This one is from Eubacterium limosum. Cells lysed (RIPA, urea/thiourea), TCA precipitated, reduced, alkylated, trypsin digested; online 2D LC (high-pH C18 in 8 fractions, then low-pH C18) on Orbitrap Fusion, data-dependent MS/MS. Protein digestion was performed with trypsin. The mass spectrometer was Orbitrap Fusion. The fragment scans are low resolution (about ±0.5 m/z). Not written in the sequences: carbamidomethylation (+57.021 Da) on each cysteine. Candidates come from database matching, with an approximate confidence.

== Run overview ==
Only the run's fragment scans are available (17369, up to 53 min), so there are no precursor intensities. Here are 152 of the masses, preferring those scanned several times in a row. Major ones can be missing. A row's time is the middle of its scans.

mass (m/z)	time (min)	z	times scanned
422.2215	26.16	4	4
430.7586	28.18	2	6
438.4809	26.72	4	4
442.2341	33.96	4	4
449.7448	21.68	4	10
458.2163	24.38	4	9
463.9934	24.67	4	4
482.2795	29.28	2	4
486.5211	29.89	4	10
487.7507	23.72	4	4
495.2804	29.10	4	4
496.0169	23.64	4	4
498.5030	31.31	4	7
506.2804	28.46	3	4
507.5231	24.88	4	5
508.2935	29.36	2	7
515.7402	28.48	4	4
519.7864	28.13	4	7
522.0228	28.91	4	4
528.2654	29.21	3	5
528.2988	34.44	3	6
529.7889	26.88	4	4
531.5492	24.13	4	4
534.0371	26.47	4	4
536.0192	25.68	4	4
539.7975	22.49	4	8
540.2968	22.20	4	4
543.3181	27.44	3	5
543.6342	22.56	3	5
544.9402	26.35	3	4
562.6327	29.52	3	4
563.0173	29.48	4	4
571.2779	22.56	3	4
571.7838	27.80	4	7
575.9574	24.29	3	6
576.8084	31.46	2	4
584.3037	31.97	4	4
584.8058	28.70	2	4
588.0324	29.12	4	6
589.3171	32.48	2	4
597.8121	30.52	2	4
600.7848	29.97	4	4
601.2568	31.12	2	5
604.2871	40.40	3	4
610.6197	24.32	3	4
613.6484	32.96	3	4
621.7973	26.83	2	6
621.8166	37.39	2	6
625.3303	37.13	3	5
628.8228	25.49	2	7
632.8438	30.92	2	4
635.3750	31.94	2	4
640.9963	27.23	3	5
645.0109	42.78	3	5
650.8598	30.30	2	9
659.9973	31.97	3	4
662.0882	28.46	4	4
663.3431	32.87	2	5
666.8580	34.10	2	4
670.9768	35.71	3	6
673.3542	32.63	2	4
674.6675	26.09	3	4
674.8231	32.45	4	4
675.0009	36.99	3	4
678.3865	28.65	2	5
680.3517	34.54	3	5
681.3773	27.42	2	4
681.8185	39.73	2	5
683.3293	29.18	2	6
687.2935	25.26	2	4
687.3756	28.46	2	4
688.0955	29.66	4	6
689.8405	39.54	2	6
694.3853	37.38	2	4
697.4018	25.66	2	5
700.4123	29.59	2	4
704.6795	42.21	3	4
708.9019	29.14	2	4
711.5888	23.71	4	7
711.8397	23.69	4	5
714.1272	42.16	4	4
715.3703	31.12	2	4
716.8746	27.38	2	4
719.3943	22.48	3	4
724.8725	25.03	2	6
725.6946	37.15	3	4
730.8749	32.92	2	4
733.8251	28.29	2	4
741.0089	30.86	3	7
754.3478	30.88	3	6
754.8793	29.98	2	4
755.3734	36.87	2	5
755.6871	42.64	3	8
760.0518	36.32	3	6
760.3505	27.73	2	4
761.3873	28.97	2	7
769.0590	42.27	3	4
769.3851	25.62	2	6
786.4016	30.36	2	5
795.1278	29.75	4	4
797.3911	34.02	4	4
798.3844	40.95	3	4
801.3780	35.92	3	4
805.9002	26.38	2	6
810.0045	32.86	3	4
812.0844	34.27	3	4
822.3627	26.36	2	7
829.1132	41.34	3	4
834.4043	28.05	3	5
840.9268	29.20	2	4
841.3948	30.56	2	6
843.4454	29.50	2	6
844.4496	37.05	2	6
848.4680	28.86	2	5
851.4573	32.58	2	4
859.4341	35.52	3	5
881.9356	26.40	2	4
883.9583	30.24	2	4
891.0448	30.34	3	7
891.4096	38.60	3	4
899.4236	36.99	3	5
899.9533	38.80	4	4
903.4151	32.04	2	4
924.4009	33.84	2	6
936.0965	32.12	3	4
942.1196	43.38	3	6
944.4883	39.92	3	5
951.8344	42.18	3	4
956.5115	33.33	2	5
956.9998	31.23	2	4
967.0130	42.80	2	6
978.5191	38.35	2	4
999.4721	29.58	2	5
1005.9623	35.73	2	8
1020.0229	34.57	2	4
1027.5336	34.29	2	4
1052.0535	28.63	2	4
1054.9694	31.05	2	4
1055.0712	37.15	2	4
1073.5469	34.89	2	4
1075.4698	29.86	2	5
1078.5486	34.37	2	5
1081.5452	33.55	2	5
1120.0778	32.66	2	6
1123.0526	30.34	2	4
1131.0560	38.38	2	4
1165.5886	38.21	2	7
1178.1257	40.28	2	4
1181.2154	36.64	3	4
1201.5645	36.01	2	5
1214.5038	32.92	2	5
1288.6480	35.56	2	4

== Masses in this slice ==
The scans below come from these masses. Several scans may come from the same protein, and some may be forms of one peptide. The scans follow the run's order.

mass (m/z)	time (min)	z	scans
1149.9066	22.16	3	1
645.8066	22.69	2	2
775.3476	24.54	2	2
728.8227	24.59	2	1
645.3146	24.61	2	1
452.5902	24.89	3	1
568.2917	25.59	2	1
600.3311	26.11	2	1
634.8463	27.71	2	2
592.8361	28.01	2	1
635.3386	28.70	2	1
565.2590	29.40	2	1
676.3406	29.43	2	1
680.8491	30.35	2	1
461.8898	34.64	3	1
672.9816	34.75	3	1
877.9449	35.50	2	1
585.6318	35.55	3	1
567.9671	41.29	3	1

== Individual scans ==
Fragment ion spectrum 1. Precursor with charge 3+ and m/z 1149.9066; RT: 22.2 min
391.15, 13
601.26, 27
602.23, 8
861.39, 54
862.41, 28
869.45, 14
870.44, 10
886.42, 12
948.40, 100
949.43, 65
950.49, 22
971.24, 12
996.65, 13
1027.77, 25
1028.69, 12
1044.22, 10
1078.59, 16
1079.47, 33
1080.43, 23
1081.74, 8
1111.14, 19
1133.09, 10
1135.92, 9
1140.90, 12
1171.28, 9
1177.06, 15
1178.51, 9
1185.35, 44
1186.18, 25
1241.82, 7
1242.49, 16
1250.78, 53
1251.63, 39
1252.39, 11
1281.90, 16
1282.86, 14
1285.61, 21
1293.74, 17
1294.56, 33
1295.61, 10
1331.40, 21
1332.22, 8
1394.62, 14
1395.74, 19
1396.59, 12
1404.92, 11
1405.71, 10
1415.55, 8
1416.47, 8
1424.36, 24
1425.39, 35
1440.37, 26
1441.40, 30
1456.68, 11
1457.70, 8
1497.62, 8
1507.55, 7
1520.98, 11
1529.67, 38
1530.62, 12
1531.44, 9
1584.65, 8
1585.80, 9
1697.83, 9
ID: LDNLIAFVDNNNLQIDGAITDVMSPYPIDEK (secure, 99%)
Explained peaks: 391.15 [y3] | 601.26 [y5] | 602.23 [y5 iso1] | 861.39 [y7] | 862.41 [y7 iso1] | 869.45 [b8-NH3] | 870.44 [b8-NH3 iso1] | 886.42 [b8] | 948.40 [y8] | 949.43 [y8 iso1] | 971.24 [b18^2] | 996.65 [y18^2] | 1027.77 [b19^2] | 1044.22 [y19-H2O^2] | 1079.47 [y9] | 1080.43 [y9 iso1] | 1135.92 [b21^2] | 1178.51 [y10] | 1185.35 [b22^2] | 1241.82 [b23-H2O^2] | 1250.78 [b23^2] | 1281.90 [y23^2] | 1294.56 [b24^2] | 1331.40 [y24^2] | 1394.62 [y12] | 1395.74 [y25-H2O^2] | 1404.92 [y25^2] | 1424.36 [b26^2] | 1440.37 [y26^2] | 1456.68 [b13] | 1457.70 [b13 iso1] | 1507.55 [y13] | 1529.67 [b28^2] | 1584.65 [b14] | 1585.80 [b14 iso1] | 1697.83 [b15]

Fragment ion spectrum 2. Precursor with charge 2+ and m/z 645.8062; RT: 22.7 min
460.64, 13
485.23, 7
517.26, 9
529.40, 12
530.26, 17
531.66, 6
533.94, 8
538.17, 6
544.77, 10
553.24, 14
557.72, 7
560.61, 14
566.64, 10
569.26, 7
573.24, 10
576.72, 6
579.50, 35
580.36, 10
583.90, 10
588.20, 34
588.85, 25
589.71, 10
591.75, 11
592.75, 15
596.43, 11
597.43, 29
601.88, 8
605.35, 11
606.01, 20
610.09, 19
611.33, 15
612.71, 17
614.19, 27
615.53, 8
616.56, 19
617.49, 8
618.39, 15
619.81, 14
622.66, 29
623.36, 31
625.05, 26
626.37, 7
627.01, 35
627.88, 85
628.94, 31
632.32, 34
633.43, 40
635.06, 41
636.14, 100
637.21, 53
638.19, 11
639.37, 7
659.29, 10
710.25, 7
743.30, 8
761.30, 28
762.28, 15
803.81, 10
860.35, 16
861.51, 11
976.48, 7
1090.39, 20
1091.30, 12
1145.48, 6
ID: LSDDVEN[+0.9840]QIEK (probable, 95%)
Explained peaks: 517.26 [y4] | 530.26 [b5] | 632.32 [y5] | 659.29 [b6] | 743.30 [y6-H2O] | 761.30 [y6] | 762.28 [y6 iso1] | 860.35 [y7] | 1090.39 [y9] | 1091.30 [y9 iso1]

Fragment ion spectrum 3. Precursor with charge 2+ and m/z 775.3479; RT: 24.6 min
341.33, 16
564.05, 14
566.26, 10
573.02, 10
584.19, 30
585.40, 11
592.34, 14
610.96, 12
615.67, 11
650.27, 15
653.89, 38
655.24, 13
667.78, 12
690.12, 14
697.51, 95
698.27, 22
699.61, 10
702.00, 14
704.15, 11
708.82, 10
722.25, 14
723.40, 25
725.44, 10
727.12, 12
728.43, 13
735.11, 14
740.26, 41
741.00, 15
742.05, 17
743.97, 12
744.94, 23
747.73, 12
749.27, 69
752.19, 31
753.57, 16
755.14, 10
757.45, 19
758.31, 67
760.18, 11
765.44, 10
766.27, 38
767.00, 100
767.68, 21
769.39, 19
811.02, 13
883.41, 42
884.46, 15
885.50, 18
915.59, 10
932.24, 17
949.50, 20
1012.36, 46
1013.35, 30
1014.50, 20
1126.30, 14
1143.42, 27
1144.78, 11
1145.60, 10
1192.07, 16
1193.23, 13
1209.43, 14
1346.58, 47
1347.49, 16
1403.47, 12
ID: GVSYMENNAGWHGK (secure, 99%)
Explained peaks: 341.33 [y3] | 566.26 [y5-H2O] | 584.19 [y5] | 653.89 [y11^2] | 655.24 [y6] | 697.51 [y12^2] | 766.27 [parent-H2O^2] | 769.39 [y7] | 883.41 [y8] | 884.46 [y8 iso1] | 1012.36 [y9] | 1013.35 [y9 iso1] | 1143.42 [y10] | 1209.43 [b11] | 1346.58 [b12] | 1347.49 [b12 iso1] | 1403.47 [b13]

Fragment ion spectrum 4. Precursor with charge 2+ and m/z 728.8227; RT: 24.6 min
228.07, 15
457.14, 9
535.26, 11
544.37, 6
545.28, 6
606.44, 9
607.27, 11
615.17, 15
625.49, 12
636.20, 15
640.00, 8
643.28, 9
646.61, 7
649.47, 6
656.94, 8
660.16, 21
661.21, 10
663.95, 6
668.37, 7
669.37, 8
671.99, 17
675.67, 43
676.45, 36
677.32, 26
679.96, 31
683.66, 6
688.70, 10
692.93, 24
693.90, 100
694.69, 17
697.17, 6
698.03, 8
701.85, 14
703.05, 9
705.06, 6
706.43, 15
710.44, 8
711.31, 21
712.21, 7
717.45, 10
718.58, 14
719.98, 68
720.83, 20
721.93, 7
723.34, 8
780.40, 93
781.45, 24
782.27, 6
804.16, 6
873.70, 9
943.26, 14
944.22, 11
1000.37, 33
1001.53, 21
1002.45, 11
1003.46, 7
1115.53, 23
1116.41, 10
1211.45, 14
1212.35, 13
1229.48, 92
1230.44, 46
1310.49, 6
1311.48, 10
ID: NINDGYGSTCLDK (secure, 99%)
Explained peaks: 228.07 [b2] | 457.14 [b4] | 535.26 [y4] | 615.17 [y11^2] | 636.20 [y5] | 660.16 [b6-NH3] | 661.21 [b6-NH3 iso1] | 671.99 [y12^2] | 719.98 [parent-H2O^2] | 723.34 [y6] | 780.40 [y7] | 781.45 [y7 iso1] | 804.16 [b8-NH3] | 943.26 [y8] | 944.22 [y8 iso1] | 1000.37 [y9] | 1001.53 [y9 iso1] | 1115.53 [y10] | 1116.41 [y10 iso1] | 1211.45 [y11-H2O] | 1212.35 [y11-H2O iso1] | 1229.48 [y11] | 1230.44 [y11 iso1] | 1310.49 [b12]

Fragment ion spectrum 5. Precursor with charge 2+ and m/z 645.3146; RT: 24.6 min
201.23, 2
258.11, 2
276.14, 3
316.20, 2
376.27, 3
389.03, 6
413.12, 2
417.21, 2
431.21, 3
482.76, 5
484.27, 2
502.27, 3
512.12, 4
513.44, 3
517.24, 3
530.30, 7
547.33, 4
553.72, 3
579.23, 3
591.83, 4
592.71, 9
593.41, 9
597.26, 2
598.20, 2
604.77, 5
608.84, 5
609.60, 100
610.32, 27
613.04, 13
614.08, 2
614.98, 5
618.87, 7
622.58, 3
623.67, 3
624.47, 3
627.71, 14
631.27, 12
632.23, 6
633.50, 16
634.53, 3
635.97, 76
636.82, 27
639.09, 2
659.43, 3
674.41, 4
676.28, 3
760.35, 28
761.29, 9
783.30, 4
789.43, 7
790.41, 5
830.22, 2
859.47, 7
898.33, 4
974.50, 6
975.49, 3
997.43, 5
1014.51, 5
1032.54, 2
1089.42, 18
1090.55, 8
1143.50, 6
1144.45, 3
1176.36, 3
ID: LSDDVENQIEK (secure, 99%)
Explained peaks: 201.23 [b2] | 258.11 [y2-H2O] | 276.14 [y2] | 413.12 [b4-H2O] | 431.21 [b4] | 502.27 [a5] | 512.12 [b5-H2O] | 517.24 [y4] | 530.30 [b5] | 631.27 [y5] | 632.23 [y5 iso1] | 635.97 [parent-H2O^2] | 760.35 [y6] | 761.29 [y6 iso1] | 859.47 [y7] | 974.50 [y8] | 975.49 [y8 iso1] | 997.43 [b9-NH3] | 1014.51 [b9] | 1089.42 [y9] | 1090.55 [y9 iso1] | 1143.50 [b10] | 1144.45 [b10 iso1]

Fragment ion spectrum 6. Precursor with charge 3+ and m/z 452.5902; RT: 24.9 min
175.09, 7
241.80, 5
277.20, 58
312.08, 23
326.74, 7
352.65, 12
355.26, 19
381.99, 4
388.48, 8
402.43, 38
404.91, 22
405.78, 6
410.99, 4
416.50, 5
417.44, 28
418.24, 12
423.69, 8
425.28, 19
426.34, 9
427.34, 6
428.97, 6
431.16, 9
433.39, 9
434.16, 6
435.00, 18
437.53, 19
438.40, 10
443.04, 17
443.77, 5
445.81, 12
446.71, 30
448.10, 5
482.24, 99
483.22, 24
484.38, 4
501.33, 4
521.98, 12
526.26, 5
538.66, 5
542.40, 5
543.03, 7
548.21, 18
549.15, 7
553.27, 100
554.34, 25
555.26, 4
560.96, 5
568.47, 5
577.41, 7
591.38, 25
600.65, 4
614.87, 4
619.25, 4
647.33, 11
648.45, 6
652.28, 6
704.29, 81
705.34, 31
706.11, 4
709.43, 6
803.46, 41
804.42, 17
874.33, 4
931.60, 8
ID: RLYDVGVAGIHR (favoured, 80%) or RIYDVGVAGIHR (outside chance, 20%)
The I/L forms fit the peaks equally well.
Explained peaks, assuming the first: 175.09 [y1] | 277.20 [y5^2] | 312.08 [y2] | 326.74 [y6^2] | 352.65 [b6^2] | 355.26 [y7^2] | 402.43 [b7^2] | 404.91 [y8^2] | 425.28 [y3] | 437.53 [b8^2] | 446.71 [parent-H2O^3] | 482.24 [y4] | 483.22 [y4 iso1] | 548.21 [b4] | 549.15 [b4 iso1] | 553.27 [y5] | 554.34 [y5 iso1] | 591.38 [b11^2 or y11-H2O^2] | 647.33 [b5] | 648.45 [b5 iso1] | 652.28 [y6] | 704.29 [b6] | 705.34 [b6 iso1] | 709.43 [y7] | 803.46 [b7] | 804.42 [b7 iso1] | 874.33 [b8] | 931.60 [b9]

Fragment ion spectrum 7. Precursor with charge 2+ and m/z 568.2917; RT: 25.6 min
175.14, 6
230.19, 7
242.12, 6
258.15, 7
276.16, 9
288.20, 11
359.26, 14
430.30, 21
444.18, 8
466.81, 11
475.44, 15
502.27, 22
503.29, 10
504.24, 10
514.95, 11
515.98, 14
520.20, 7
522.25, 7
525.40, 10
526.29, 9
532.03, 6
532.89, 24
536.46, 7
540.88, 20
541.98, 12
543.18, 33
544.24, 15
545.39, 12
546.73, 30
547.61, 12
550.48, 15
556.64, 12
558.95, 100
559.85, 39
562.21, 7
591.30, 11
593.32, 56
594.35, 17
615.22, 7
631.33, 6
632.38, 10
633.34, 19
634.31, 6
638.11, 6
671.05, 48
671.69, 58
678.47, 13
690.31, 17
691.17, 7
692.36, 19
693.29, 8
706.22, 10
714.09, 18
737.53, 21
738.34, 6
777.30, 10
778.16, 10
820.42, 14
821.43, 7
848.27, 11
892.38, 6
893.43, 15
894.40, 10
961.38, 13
ID: ADEQVYAAIR (secure, 99%)
Explained peaks: 175.14 [y1] | 288.20 [y2] | 359.26 [y3] | 430.30 [y4] | 444.18 [b4] | 475.44 [y8^2] | 532.89 [y9^2] | 543.18 [b5] | 544.24 [b5 iso1] | 558.95 [parent-H2O^2] | 593.32 [y5] | 594.35 [y5 iso1] | 692.36 [y6] | 693.29 [y6 iso1] | 706.22 [b6] | 777.30 [b7] | 820.42 [y7] | 821.43 [y7 iso1] | 848.27 [b8] | 961.38 [b9]

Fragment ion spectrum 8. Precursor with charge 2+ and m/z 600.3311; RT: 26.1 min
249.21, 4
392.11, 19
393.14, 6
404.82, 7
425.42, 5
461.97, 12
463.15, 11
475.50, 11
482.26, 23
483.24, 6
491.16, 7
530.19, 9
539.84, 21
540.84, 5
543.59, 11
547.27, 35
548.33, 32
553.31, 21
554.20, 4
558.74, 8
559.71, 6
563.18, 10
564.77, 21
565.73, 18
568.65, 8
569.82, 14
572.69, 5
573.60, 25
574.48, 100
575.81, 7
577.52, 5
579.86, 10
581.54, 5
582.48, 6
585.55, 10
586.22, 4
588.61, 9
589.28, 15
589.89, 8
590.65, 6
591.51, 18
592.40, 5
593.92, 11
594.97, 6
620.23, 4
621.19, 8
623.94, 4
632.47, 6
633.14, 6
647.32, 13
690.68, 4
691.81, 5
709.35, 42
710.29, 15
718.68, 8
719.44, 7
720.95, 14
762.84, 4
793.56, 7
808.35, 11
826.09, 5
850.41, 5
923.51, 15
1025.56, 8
ID: LYDVGVAGIHR (favoured, 80%) or IYDVGVAGIHR (outside chance, 20%)
The I/L forms fit the peaks equally well.
Explained peaks, assuming the first: 249.21 [a2] | 392.11 [b3] | 393.14 [b3 iso1] | 404.82 [y8^2] | 482.26 [y4] | 483.24 [y4 iso1] | 491.16 [b4] | 530.19 [b5-H2O] | 553.31 [y5] | 554.20 [y5 iso1] | 591.51 [parent-H2O^2] | 647.32 [b6] | 709.35 [y7] | 710.29 [y7 iso1] | 808.35 [y8] | 923.51 [y9] | 1025.56 [b10]

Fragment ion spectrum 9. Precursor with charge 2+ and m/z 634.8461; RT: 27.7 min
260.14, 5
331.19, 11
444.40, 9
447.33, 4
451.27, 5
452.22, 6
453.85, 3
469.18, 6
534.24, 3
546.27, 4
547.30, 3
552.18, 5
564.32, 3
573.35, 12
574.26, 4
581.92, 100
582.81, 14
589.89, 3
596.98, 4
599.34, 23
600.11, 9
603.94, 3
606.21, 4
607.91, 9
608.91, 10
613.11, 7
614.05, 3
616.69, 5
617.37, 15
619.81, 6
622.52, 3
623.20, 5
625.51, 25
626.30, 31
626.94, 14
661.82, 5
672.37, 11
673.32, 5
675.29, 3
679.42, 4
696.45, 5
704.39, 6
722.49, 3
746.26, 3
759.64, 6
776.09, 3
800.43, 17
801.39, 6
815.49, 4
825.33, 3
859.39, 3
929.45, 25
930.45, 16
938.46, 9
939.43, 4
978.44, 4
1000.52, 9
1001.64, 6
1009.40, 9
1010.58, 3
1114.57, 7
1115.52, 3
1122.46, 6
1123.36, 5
ID: GPNAEQVEIALK (secure, 99%)
Explained peaks: 260.14 [y2] | 331.19 [y3] | 444.40 [y4] | 451.27 [b5-H2O] | 452.22 [b5-NH3] | 469.18 [b5] | 573.35 [y5] | 574.26 [y5 iso1] | 626.30 [parent-H2O^2] | 672.37 [y6] | 673.32 [y6 iso1] | 800.43 [y7] | 801.39 [y7 iso1] | 825.33 [b8] | 929.45 [y8] | 930.45 [y8 iso1] | 938.46 [b9] | 939.43 [b9 iso1] | 1000.52 [y9] | 1001.64 [y9 iso1] | 1009.40 [b10] | 1010.58 [b10 iso1] | 1114.57 [y10] | 1115.52 [y10 iso1] | 1122.46 [b11] | 1123.36 [b11 iso1]

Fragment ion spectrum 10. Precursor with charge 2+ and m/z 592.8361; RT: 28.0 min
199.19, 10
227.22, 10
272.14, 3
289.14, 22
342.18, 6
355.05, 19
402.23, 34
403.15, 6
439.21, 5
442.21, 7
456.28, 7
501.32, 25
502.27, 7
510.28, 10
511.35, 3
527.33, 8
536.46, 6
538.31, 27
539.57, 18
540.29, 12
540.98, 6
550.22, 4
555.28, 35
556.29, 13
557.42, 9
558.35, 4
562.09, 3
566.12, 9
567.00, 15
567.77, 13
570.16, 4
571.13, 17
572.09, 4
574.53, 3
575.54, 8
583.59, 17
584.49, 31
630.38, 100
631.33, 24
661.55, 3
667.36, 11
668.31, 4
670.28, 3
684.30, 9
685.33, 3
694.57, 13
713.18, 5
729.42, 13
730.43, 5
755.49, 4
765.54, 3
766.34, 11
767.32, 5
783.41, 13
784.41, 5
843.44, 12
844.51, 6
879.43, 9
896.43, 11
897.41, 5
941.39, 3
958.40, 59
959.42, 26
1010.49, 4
ID: LLDNVEVINR (secure, 99%)
Explained peaks: 199.19 [a2] | 227.22 [b2] | 272.14 [y2-NH3] | 289.14 [y2] | 342.18 [b3] | 402.23 [y3] | 403.15 [y3 iso1] | 439.21 [b4-NH3] | 456.28 [b4] | 501.32 [y4] | 502.27 [y4 iso1] | 536.46 [y9^2] | 538.31 [b5-NH3] | 555.28 [b5] | 556.29 [b5 iso1] | 630.38 [y5] | 631.33 [y5 iso1] | 667.36 [b6-NH3] | 668.31 [b6-NH3 iso1] | 684.30 [b6] | 685.33 [b6 iso1] | 729.42 [y6] | 730.43 [y6 iso1] | 755.49 [a7] | 765.54 [b7-H2O] | 766.34 [b7-NH3] | 767.32 [b7-NH3 iso1] | 783.41 [b7] | 784.41 [b7 iso1] | 843.44 [y7] | 844.51 [y7 iso1] | 879.43 [b8-NH3] | 896.43 [b8] | 897.41 [b8 iso1] | 941.39 [y8-NH3] | 958.40 [y8] | 959.42 [y8 iso1] | 1010.49 [b9]

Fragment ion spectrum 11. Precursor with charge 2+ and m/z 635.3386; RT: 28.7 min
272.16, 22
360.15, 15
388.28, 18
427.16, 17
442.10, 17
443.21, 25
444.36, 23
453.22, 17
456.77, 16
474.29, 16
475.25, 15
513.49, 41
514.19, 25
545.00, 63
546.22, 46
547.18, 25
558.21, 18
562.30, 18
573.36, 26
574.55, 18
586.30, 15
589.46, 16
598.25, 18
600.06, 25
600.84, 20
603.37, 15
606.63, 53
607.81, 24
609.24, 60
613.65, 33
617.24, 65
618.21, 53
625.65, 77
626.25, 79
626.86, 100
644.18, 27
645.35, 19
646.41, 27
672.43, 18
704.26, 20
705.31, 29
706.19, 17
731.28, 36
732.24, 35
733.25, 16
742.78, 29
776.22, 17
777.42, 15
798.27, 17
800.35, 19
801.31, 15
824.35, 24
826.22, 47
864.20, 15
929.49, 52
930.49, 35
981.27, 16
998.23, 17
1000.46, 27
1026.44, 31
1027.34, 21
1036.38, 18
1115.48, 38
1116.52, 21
Compared with scan 9, this peptide measures about 0.99 Da heavier. Recurring here: scan 9's y5, y6, y7, y8 and y9.
ID: GPN[+0.9840]AEQVEIALK (probable, 95%)
Explained peaks: 427.16 [y4-NH3] | 442.10 [a5] | 558.21 [y10^2] | 573.36 [y5] | 598.25 [b6] | 606.63 [y11^2] | 626.25 [parent-H2O^2] | 672.43 [y6] | 798.27 [a8] | 800.35 [y7] | 826.22 [b8] | 929.49 [y8] | 930.49 [y8 iso1] | 1000.46 [y9] | 1115.48 [y10] | 1116.52 [y10 iso1]

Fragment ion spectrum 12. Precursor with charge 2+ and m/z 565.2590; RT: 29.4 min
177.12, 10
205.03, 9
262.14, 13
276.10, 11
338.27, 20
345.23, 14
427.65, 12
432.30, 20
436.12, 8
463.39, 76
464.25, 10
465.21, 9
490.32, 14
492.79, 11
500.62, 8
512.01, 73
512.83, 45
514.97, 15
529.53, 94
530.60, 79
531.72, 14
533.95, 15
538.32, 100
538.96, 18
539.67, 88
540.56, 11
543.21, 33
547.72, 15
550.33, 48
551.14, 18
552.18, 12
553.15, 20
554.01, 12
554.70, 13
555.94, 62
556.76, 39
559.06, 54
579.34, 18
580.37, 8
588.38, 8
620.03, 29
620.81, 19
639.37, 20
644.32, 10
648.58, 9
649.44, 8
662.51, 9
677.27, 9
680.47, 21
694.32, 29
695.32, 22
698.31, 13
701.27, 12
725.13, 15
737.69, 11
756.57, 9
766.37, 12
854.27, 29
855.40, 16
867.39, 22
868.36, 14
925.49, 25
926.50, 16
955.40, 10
ID: GFACDFSGIR (secure, 99%)
Explained peaks: 177.12 [a2] | 205.03 [b2] | 276.10 [b3] | 345.23 [y3] | 427.65 [y7^2] | 432.30 [y4] | 436.12 [b4] | 463.39 [y8^2] | 555.94 [parent-H2O^2] | 579.34 [y5] | 580.37 [y5 iso1] | 677.27 [y6-NH3] | 694.32 [y6] | 698.31 [b6] | 854.27 [y7] | 855.40 [y7 iso1] | 925.49 [y8] | 926.50 [y8 iso1] | 955.40 [b9]

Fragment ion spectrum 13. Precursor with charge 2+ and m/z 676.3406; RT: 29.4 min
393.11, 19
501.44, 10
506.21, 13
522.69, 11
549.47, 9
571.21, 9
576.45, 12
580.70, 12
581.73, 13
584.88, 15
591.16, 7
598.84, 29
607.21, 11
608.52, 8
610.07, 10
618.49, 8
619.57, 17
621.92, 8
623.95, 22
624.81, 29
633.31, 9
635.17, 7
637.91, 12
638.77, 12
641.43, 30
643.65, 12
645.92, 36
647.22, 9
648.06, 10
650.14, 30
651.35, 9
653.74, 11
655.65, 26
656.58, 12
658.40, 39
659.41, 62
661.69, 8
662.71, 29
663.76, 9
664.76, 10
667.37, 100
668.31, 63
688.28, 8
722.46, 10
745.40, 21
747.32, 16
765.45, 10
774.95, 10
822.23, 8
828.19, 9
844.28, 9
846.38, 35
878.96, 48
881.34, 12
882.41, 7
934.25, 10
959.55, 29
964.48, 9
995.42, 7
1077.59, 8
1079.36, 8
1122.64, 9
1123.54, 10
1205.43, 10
ID: NDYLTDEIIQK (secure, 99%)
Explained peaks: 393.11 [b3] | 501.44 [y4] | 506.21 [b4] | 607.21 [b5] | 667.37 [parent-H2O^2] | 745.40 [y6] | 846.38 [y7] | 959.55 [y8] | 964.48 [b8] | 1077.59 [b9] | 1122.64 [y9]

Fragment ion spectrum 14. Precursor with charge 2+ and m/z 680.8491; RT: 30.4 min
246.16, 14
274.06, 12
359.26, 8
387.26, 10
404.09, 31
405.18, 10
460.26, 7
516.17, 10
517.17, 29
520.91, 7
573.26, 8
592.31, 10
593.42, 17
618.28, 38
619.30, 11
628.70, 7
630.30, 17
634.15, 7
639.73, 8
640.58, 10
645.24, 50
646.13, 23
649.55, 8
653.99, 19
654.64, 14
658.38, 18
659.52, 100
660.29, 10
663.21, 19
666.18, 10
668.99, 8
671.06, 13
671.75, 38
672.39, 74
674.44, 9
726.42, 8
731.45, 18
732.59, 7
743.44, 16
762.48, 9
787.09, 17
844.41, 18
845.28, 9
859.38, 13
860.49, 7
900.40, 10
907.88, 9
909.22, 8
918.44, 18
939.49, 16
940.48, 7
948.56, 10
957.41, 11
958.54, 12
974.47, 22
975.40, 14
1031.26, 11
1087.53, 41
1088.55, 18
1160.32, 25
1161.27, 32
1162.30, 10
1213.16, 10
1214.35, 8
ID: CIIDQLTINDR (secure, 99%)
Explained peaks: 246.16 [a2] | 274.06 [b2] | 359.26 [a3] | 387.26 [b3] | 404.09 [y3] | 405.18 [y3 iso1] | 517.17 [y4] | 618.28 [y5] | 619.30 [y5 iso1] | 630.30 [b5] | 671.75 [parent-H2O^2] | 726.42 [b6-NH3] | 731.45 [y6] | 732.59 [y6 iso1] | 743.44 [b6] | 844.41 [b7] | 845.28 [b7 iso1] | 859.38 [y7] | 860.49 [y7 iso1] | 939.49 [b8-H2O] | 957.41 [b8 or y8-NH3] | 974.47 [y8] | 975.40 [y8 iso1] | 1087.53 [y9] | 1088.55 [y9 iso1]

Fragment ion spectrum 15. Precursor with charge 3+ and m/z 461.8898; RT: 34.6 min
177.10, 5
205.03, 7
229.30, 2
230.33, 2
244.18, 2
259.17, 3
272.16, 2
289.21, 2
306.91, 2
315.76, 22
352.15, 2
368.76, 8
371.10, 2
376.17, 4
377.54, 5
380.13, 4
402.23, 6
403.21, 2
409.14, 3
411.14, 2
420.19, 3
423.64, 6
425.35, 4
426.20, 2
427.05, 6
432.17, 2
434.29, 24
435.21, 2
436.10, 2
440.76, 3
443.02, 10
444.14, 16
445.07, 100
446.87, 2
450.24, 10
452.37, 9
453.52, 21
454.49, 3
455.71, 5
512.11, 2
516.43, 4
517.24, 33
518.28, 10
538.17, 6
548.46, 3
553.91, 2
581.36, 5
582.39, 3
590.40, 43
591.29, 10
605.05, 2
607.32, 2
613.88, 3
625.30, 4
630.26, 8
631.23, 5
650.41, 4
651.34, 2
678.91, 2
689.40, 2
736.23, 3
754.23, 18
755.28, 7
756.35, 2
ID: GFFDASELDNLR (secure, 99%)
Explained peaks: 205.03 [b2] | 315.76 [y5^2] | 380.13 [y6^2] | 402.23 [y3] | 403.21 [y3 iso1] | 423.64 [y7^2] | 434.29 [b8^2] | 450.24 [y8-H2O^2] | 517.24 [y4] | 518.28 [y4 iso1] | 538.17 [b5] | 590.40 [y10^2] | 625.30 [b6] | 630.26 [y5] | 736.23 [b7-H2O] | 754.23 [b7] | 755.28 [b7 iso1]

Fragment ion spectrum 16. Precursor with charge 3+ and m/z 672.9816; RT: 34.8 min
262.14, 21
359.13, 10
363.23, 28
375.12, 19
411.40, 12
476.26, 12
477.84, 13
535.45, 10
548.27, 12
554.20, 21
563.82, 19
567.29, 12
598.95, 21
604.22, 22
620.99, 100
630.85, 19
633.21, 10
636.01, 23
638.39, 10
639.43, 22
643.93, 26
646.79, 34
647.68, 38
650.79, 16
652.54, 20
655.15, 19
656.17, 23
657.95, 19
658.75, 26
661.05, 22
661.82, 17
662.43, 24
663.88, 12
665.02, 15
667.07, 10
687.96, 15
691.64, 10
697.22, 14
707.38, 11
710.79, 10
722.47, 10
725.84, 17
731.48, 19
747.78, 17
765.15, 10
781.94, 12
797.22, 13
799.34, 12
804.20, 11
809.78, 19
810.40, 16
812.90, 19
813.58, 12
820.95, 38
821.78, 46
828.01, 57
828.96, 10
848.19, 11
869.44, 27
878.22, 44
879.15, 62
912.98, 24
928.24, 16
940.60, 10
ID: NFIQEVCGFTGCQITSR (secure, 99%)
Explained peaks: 262.14 [y2 or b2] | 363.23 [y3] | 375.12 [b3] | 476.26 [y4] | 535.45 [y9^2] | 548.27 [b9^2] | 563.82 [y10^2] | 598.95 [b10^2] | 643.93 [y11^2] | 707.38 [b12^2] | 731.48 [b6] | 821.78 [y14^2] | 828.01 [b14^2] | 878.22 [y15^2 or b15^2]

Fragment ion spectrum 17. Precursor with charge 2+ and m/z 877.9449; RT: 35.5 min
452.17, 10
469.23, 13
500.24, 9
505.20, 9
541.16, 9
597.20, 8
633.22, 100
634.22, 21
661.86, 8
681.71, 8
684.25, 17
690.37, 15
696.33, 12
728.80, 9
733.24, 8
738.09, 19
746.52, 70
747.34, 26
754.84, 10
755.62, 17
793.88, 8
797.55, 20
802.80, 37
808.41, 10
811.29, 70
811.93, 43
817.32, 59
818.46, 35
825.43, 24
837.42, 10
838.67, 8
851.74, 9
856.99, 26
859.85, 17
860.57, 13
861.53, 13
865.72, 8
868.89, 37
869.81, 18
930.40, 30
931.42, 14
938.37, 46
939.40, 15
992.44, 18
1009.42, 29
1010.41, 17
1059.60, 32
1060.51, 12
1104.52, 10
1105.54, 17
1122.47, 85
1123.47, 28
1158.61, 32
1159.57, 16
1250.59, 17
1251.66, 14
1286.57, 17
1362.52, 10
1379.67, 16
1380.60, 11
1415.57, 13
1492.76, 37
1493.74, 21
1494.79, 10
Relative to scan 9, this peptide measures about 486.20 Da heavier. Shared peaks include scan 9's b5, b8, b9, b10 and b11. Shifted by that mass: that scan's y2 to 746.52 (y6 here), y3 to 817.32 (y7 here), y4 to 930.40 (y8 here), y5 to 1059.60 (y9 here), y6 to 1158.61 (y10 here).
ID: GPNAEQVEIALKELED (secure, 99%)
Explained peaks: 452.17 [b5-NH3] | 469.23 [b5] | 505.20 [y4] | 597.20 [b6] | 633.22 [y5] | 634.22 [y5 iso1] | 696.33 [b7] | 746.52 [y6] | 747.34 [y6 iso1] | 811.29 [b15^2] | 817.32 [y7] | 818.46 [y7 iso1] | 825.43 [b8] | 868.89 [parent-H2O^2] | 930.40 [y8] | 931.42 [y8 iso1] | 938.37 [b9] | 939.40 [b9 iso1] | 992.44 [b10-NH3] | 1009.42 [b10] | 1010.41 [b10 iso1] | 1059.60 [y9] | 1060.51 [y9 iso1] | 1104.52 [b11-H2O] | 1105.54 [b11-NH3] | 1122.47 [b11] | 1123.47 [b11 iso1] | 1158.61 [y10] | 1159.57 [y10 iso1] | 1250.59 [b12] | 1251.66 [b12 iso1] | 1286.57 [y11] | 1379.67 [b13] | 1380.60 [b13 iso1] | 1415.57 [y12] | 1492.76 [b14] | 1493.74 [b14 iso1]

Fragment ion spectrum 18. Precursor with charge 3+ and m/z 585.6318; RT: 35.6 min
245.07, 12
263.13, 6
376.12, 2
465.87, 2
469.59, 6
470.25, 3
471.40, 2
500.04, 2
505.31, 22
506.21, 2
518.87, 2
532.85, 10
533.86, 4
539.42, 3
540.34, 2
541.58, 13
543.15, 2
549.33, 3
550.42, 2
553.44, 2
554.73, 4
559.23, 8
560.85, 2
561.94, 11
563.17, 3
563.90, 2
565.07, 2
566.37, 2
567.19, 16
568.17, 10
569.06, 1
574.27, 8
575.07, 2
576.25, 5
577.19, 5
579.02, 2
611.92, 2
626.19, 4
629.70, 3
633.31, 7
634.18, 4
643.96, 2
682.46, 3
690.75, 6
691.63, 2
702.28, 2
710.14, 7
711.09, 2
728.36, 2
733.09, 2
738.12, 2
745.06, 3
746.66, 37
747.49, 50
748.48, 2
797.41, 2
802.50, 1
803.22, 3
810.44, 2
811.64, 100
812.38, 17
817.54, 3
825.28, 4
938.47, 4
Same neutral mass as scan 17, at another charge and at about the same time. The peaks in common include scan 17's b9, b15^2, y4, y5 and y7.
ID: GPNAEQVEIALKELED (secure, 98%)
Explained peaks: 245.07 [y2-H2O] | 263.13 [y2] | 465.87 [y8^2] | 505.31 [y4] | 506.21 [y4 iso1] | 561.94 [b11^2] | 633.31 [y5] | 634.18 [y5 iso1] | 746.66 [y6 or b14^2] | 811.64 [b15^2] | 817.54 [y7] | 938.47 [b9]

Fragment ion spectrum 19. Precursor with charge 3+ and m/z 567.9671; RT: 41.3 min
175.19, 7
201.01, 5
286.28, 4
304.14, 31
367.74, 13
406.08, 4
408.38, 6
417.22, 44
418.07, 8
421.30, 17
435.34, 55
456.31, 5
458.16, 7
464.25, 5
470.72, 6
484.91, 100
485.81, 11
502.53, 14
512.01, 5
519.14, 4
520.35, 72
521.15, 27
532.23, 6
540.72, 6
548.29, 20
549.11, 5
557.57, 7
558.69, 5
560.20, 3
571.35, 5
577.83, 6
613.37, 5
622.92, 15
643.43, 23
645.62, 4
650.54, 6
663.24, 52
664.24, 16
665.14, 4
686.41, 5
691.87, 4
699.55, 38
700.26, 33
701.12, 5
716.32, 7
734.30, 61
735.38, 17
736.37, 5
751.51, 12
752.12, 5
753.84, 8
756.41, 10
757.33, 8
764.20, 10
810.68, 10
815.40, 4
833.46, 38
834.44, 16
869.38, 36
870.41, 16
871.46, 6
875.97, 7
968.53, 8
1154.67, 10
ID: SLEQIQGIVADMLER (secure, 99%)
Explained peaks: 175.19 [y1] | 201.01 [b2] | 304.14 [y2] | 367.74 [y6^2] | 417.22 [y3] | 418.07 [y3 iso1] | 435.34 [b8^2] | 458.16 [b4] | 484.91 [b9^2] | 502.53 [y9^2] | 520.35 [b10^2] | 548.29 [y4] | 549.11 [y4 iso1] | 571.35 [b5] | 577.83 [b11^2] | 622.92 [y11^2] | 643.43 [b12^2] | 663.24 [y5] | 664.24 [y5 iso1] | 700.26 [b13^2] | 716.32 [y6-H2O] | 734.30 [y6] | 735.38 [y6 iso1] | 751.51 [y13^2] | 756.41 [b7] | 764.20 [b14^2] | 815.40 [y7-H2O] | 833.46 [y7] | 834.44 [y7 iso1] | 869.38 [b8] | 870.41 [b8 iso1] | 968.53 [b9] | 1154.67 [b11]

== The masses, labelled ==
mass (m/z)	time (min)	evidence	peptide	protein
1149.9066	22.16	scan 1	LDNLIAFVDNNNLQIDGAITDVMSPYPIDEK	Transketolase (A0AAC9W1Y0)
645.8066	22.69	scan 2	LSDDVEN[+0.9840]QIEK	glmM
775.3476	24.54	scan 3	GVSYMENNAGWHGK	Transketolase (A0AAC9W1Y0)
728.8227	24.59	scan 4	NINDGYGSTCLDK	glmM
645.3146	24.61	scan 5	LSDDVENQIEK	glmM
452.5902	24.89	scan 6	RLYDVGVAGIHR (I or L uncertain)	1-(5-phosphoribosyl)-5-amino-4-imidazole-carboxylate carboxylase (A0AAC9W3G5)
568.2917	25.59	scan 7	ADEQVYAAIR	1-(5-phosphoribosyl)-5-amino-4-imidazole-carboxylate carboxylase (A0AAC9W3G5)
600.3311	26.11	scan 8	LYDVGVAGIHR (I or L uncertain)	1-(5-phosphoribosyl)-5-amino-4-imidazole-carboxylate carboxylase (A0AAC9W3G5)
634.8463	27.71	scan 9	GPNAEQVEIALK	Transketolase (A0AAC9W1Y0)
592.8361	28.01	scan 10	LLDNVEVINR	1-(5-phosphoribosyl)-5-amino-4-imidazole-carboxylate carboxylase (A0AAC9W3G5)
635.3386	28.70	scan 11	GPN[+0.9840]AEQVEIALK	Transketolase (A0AAC9W1Y0)
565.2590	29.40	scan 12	GFACDFSGIR	glmM
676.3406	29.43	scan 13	NDYLTDEIIQK	glmM
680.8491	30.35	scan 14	CIIDQLTINDR	glmM
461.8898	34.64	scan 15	GFFDASELDNLR	Transketolase (A0AAC9W1Y0)
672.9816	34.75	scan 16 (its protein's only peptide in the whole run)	NFIQEVCGFTGCQITSR	Methylthioribose kinase MtnK1 (A0AAC9QRX2) (rests on one peptide)
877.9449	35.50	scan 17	GPNAEQVEIALKELED	Transketolase (A0AAC9W1Y0)
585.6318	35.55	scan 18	GPNAEQVEIALKELED	Transketolase (A0AAC9W1Y0)
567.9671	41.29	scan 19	SLEQIQGIVADMLER	1-(5-phosphoribosyl)-5-amino-4-imidazole-carboxylate carboxylase (A0AAC9W3G5)

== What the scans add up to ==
- Scans 1, 3, 9, 11, 15, 17 and 18: 5 peptides of Transketolase (B2M23_06030, A0AAC9W1Y0). These scans cover residues 79-90, 164-194 and 240-269 of its 269 residues.
- Scans 2, 4, 5, 12, 13 and 14: 5 peptides of Phosphoglucosamine mutase (glmM, A0AAC9QWW3). These scans cover residues 119-140, 162-171, 207-219 and 380-390 of its 444 residues.
- Scans 6, 7, 8, 10 and 19: 5 peptides of 1-(5-phosphoribosyl)-5-amino-4-imidazole-carboxylate carboxylase (B2M23_11060, A0AAC9W3G5). These scans cover residues 60-74, 84-93 and 151-172 of its 249 residues.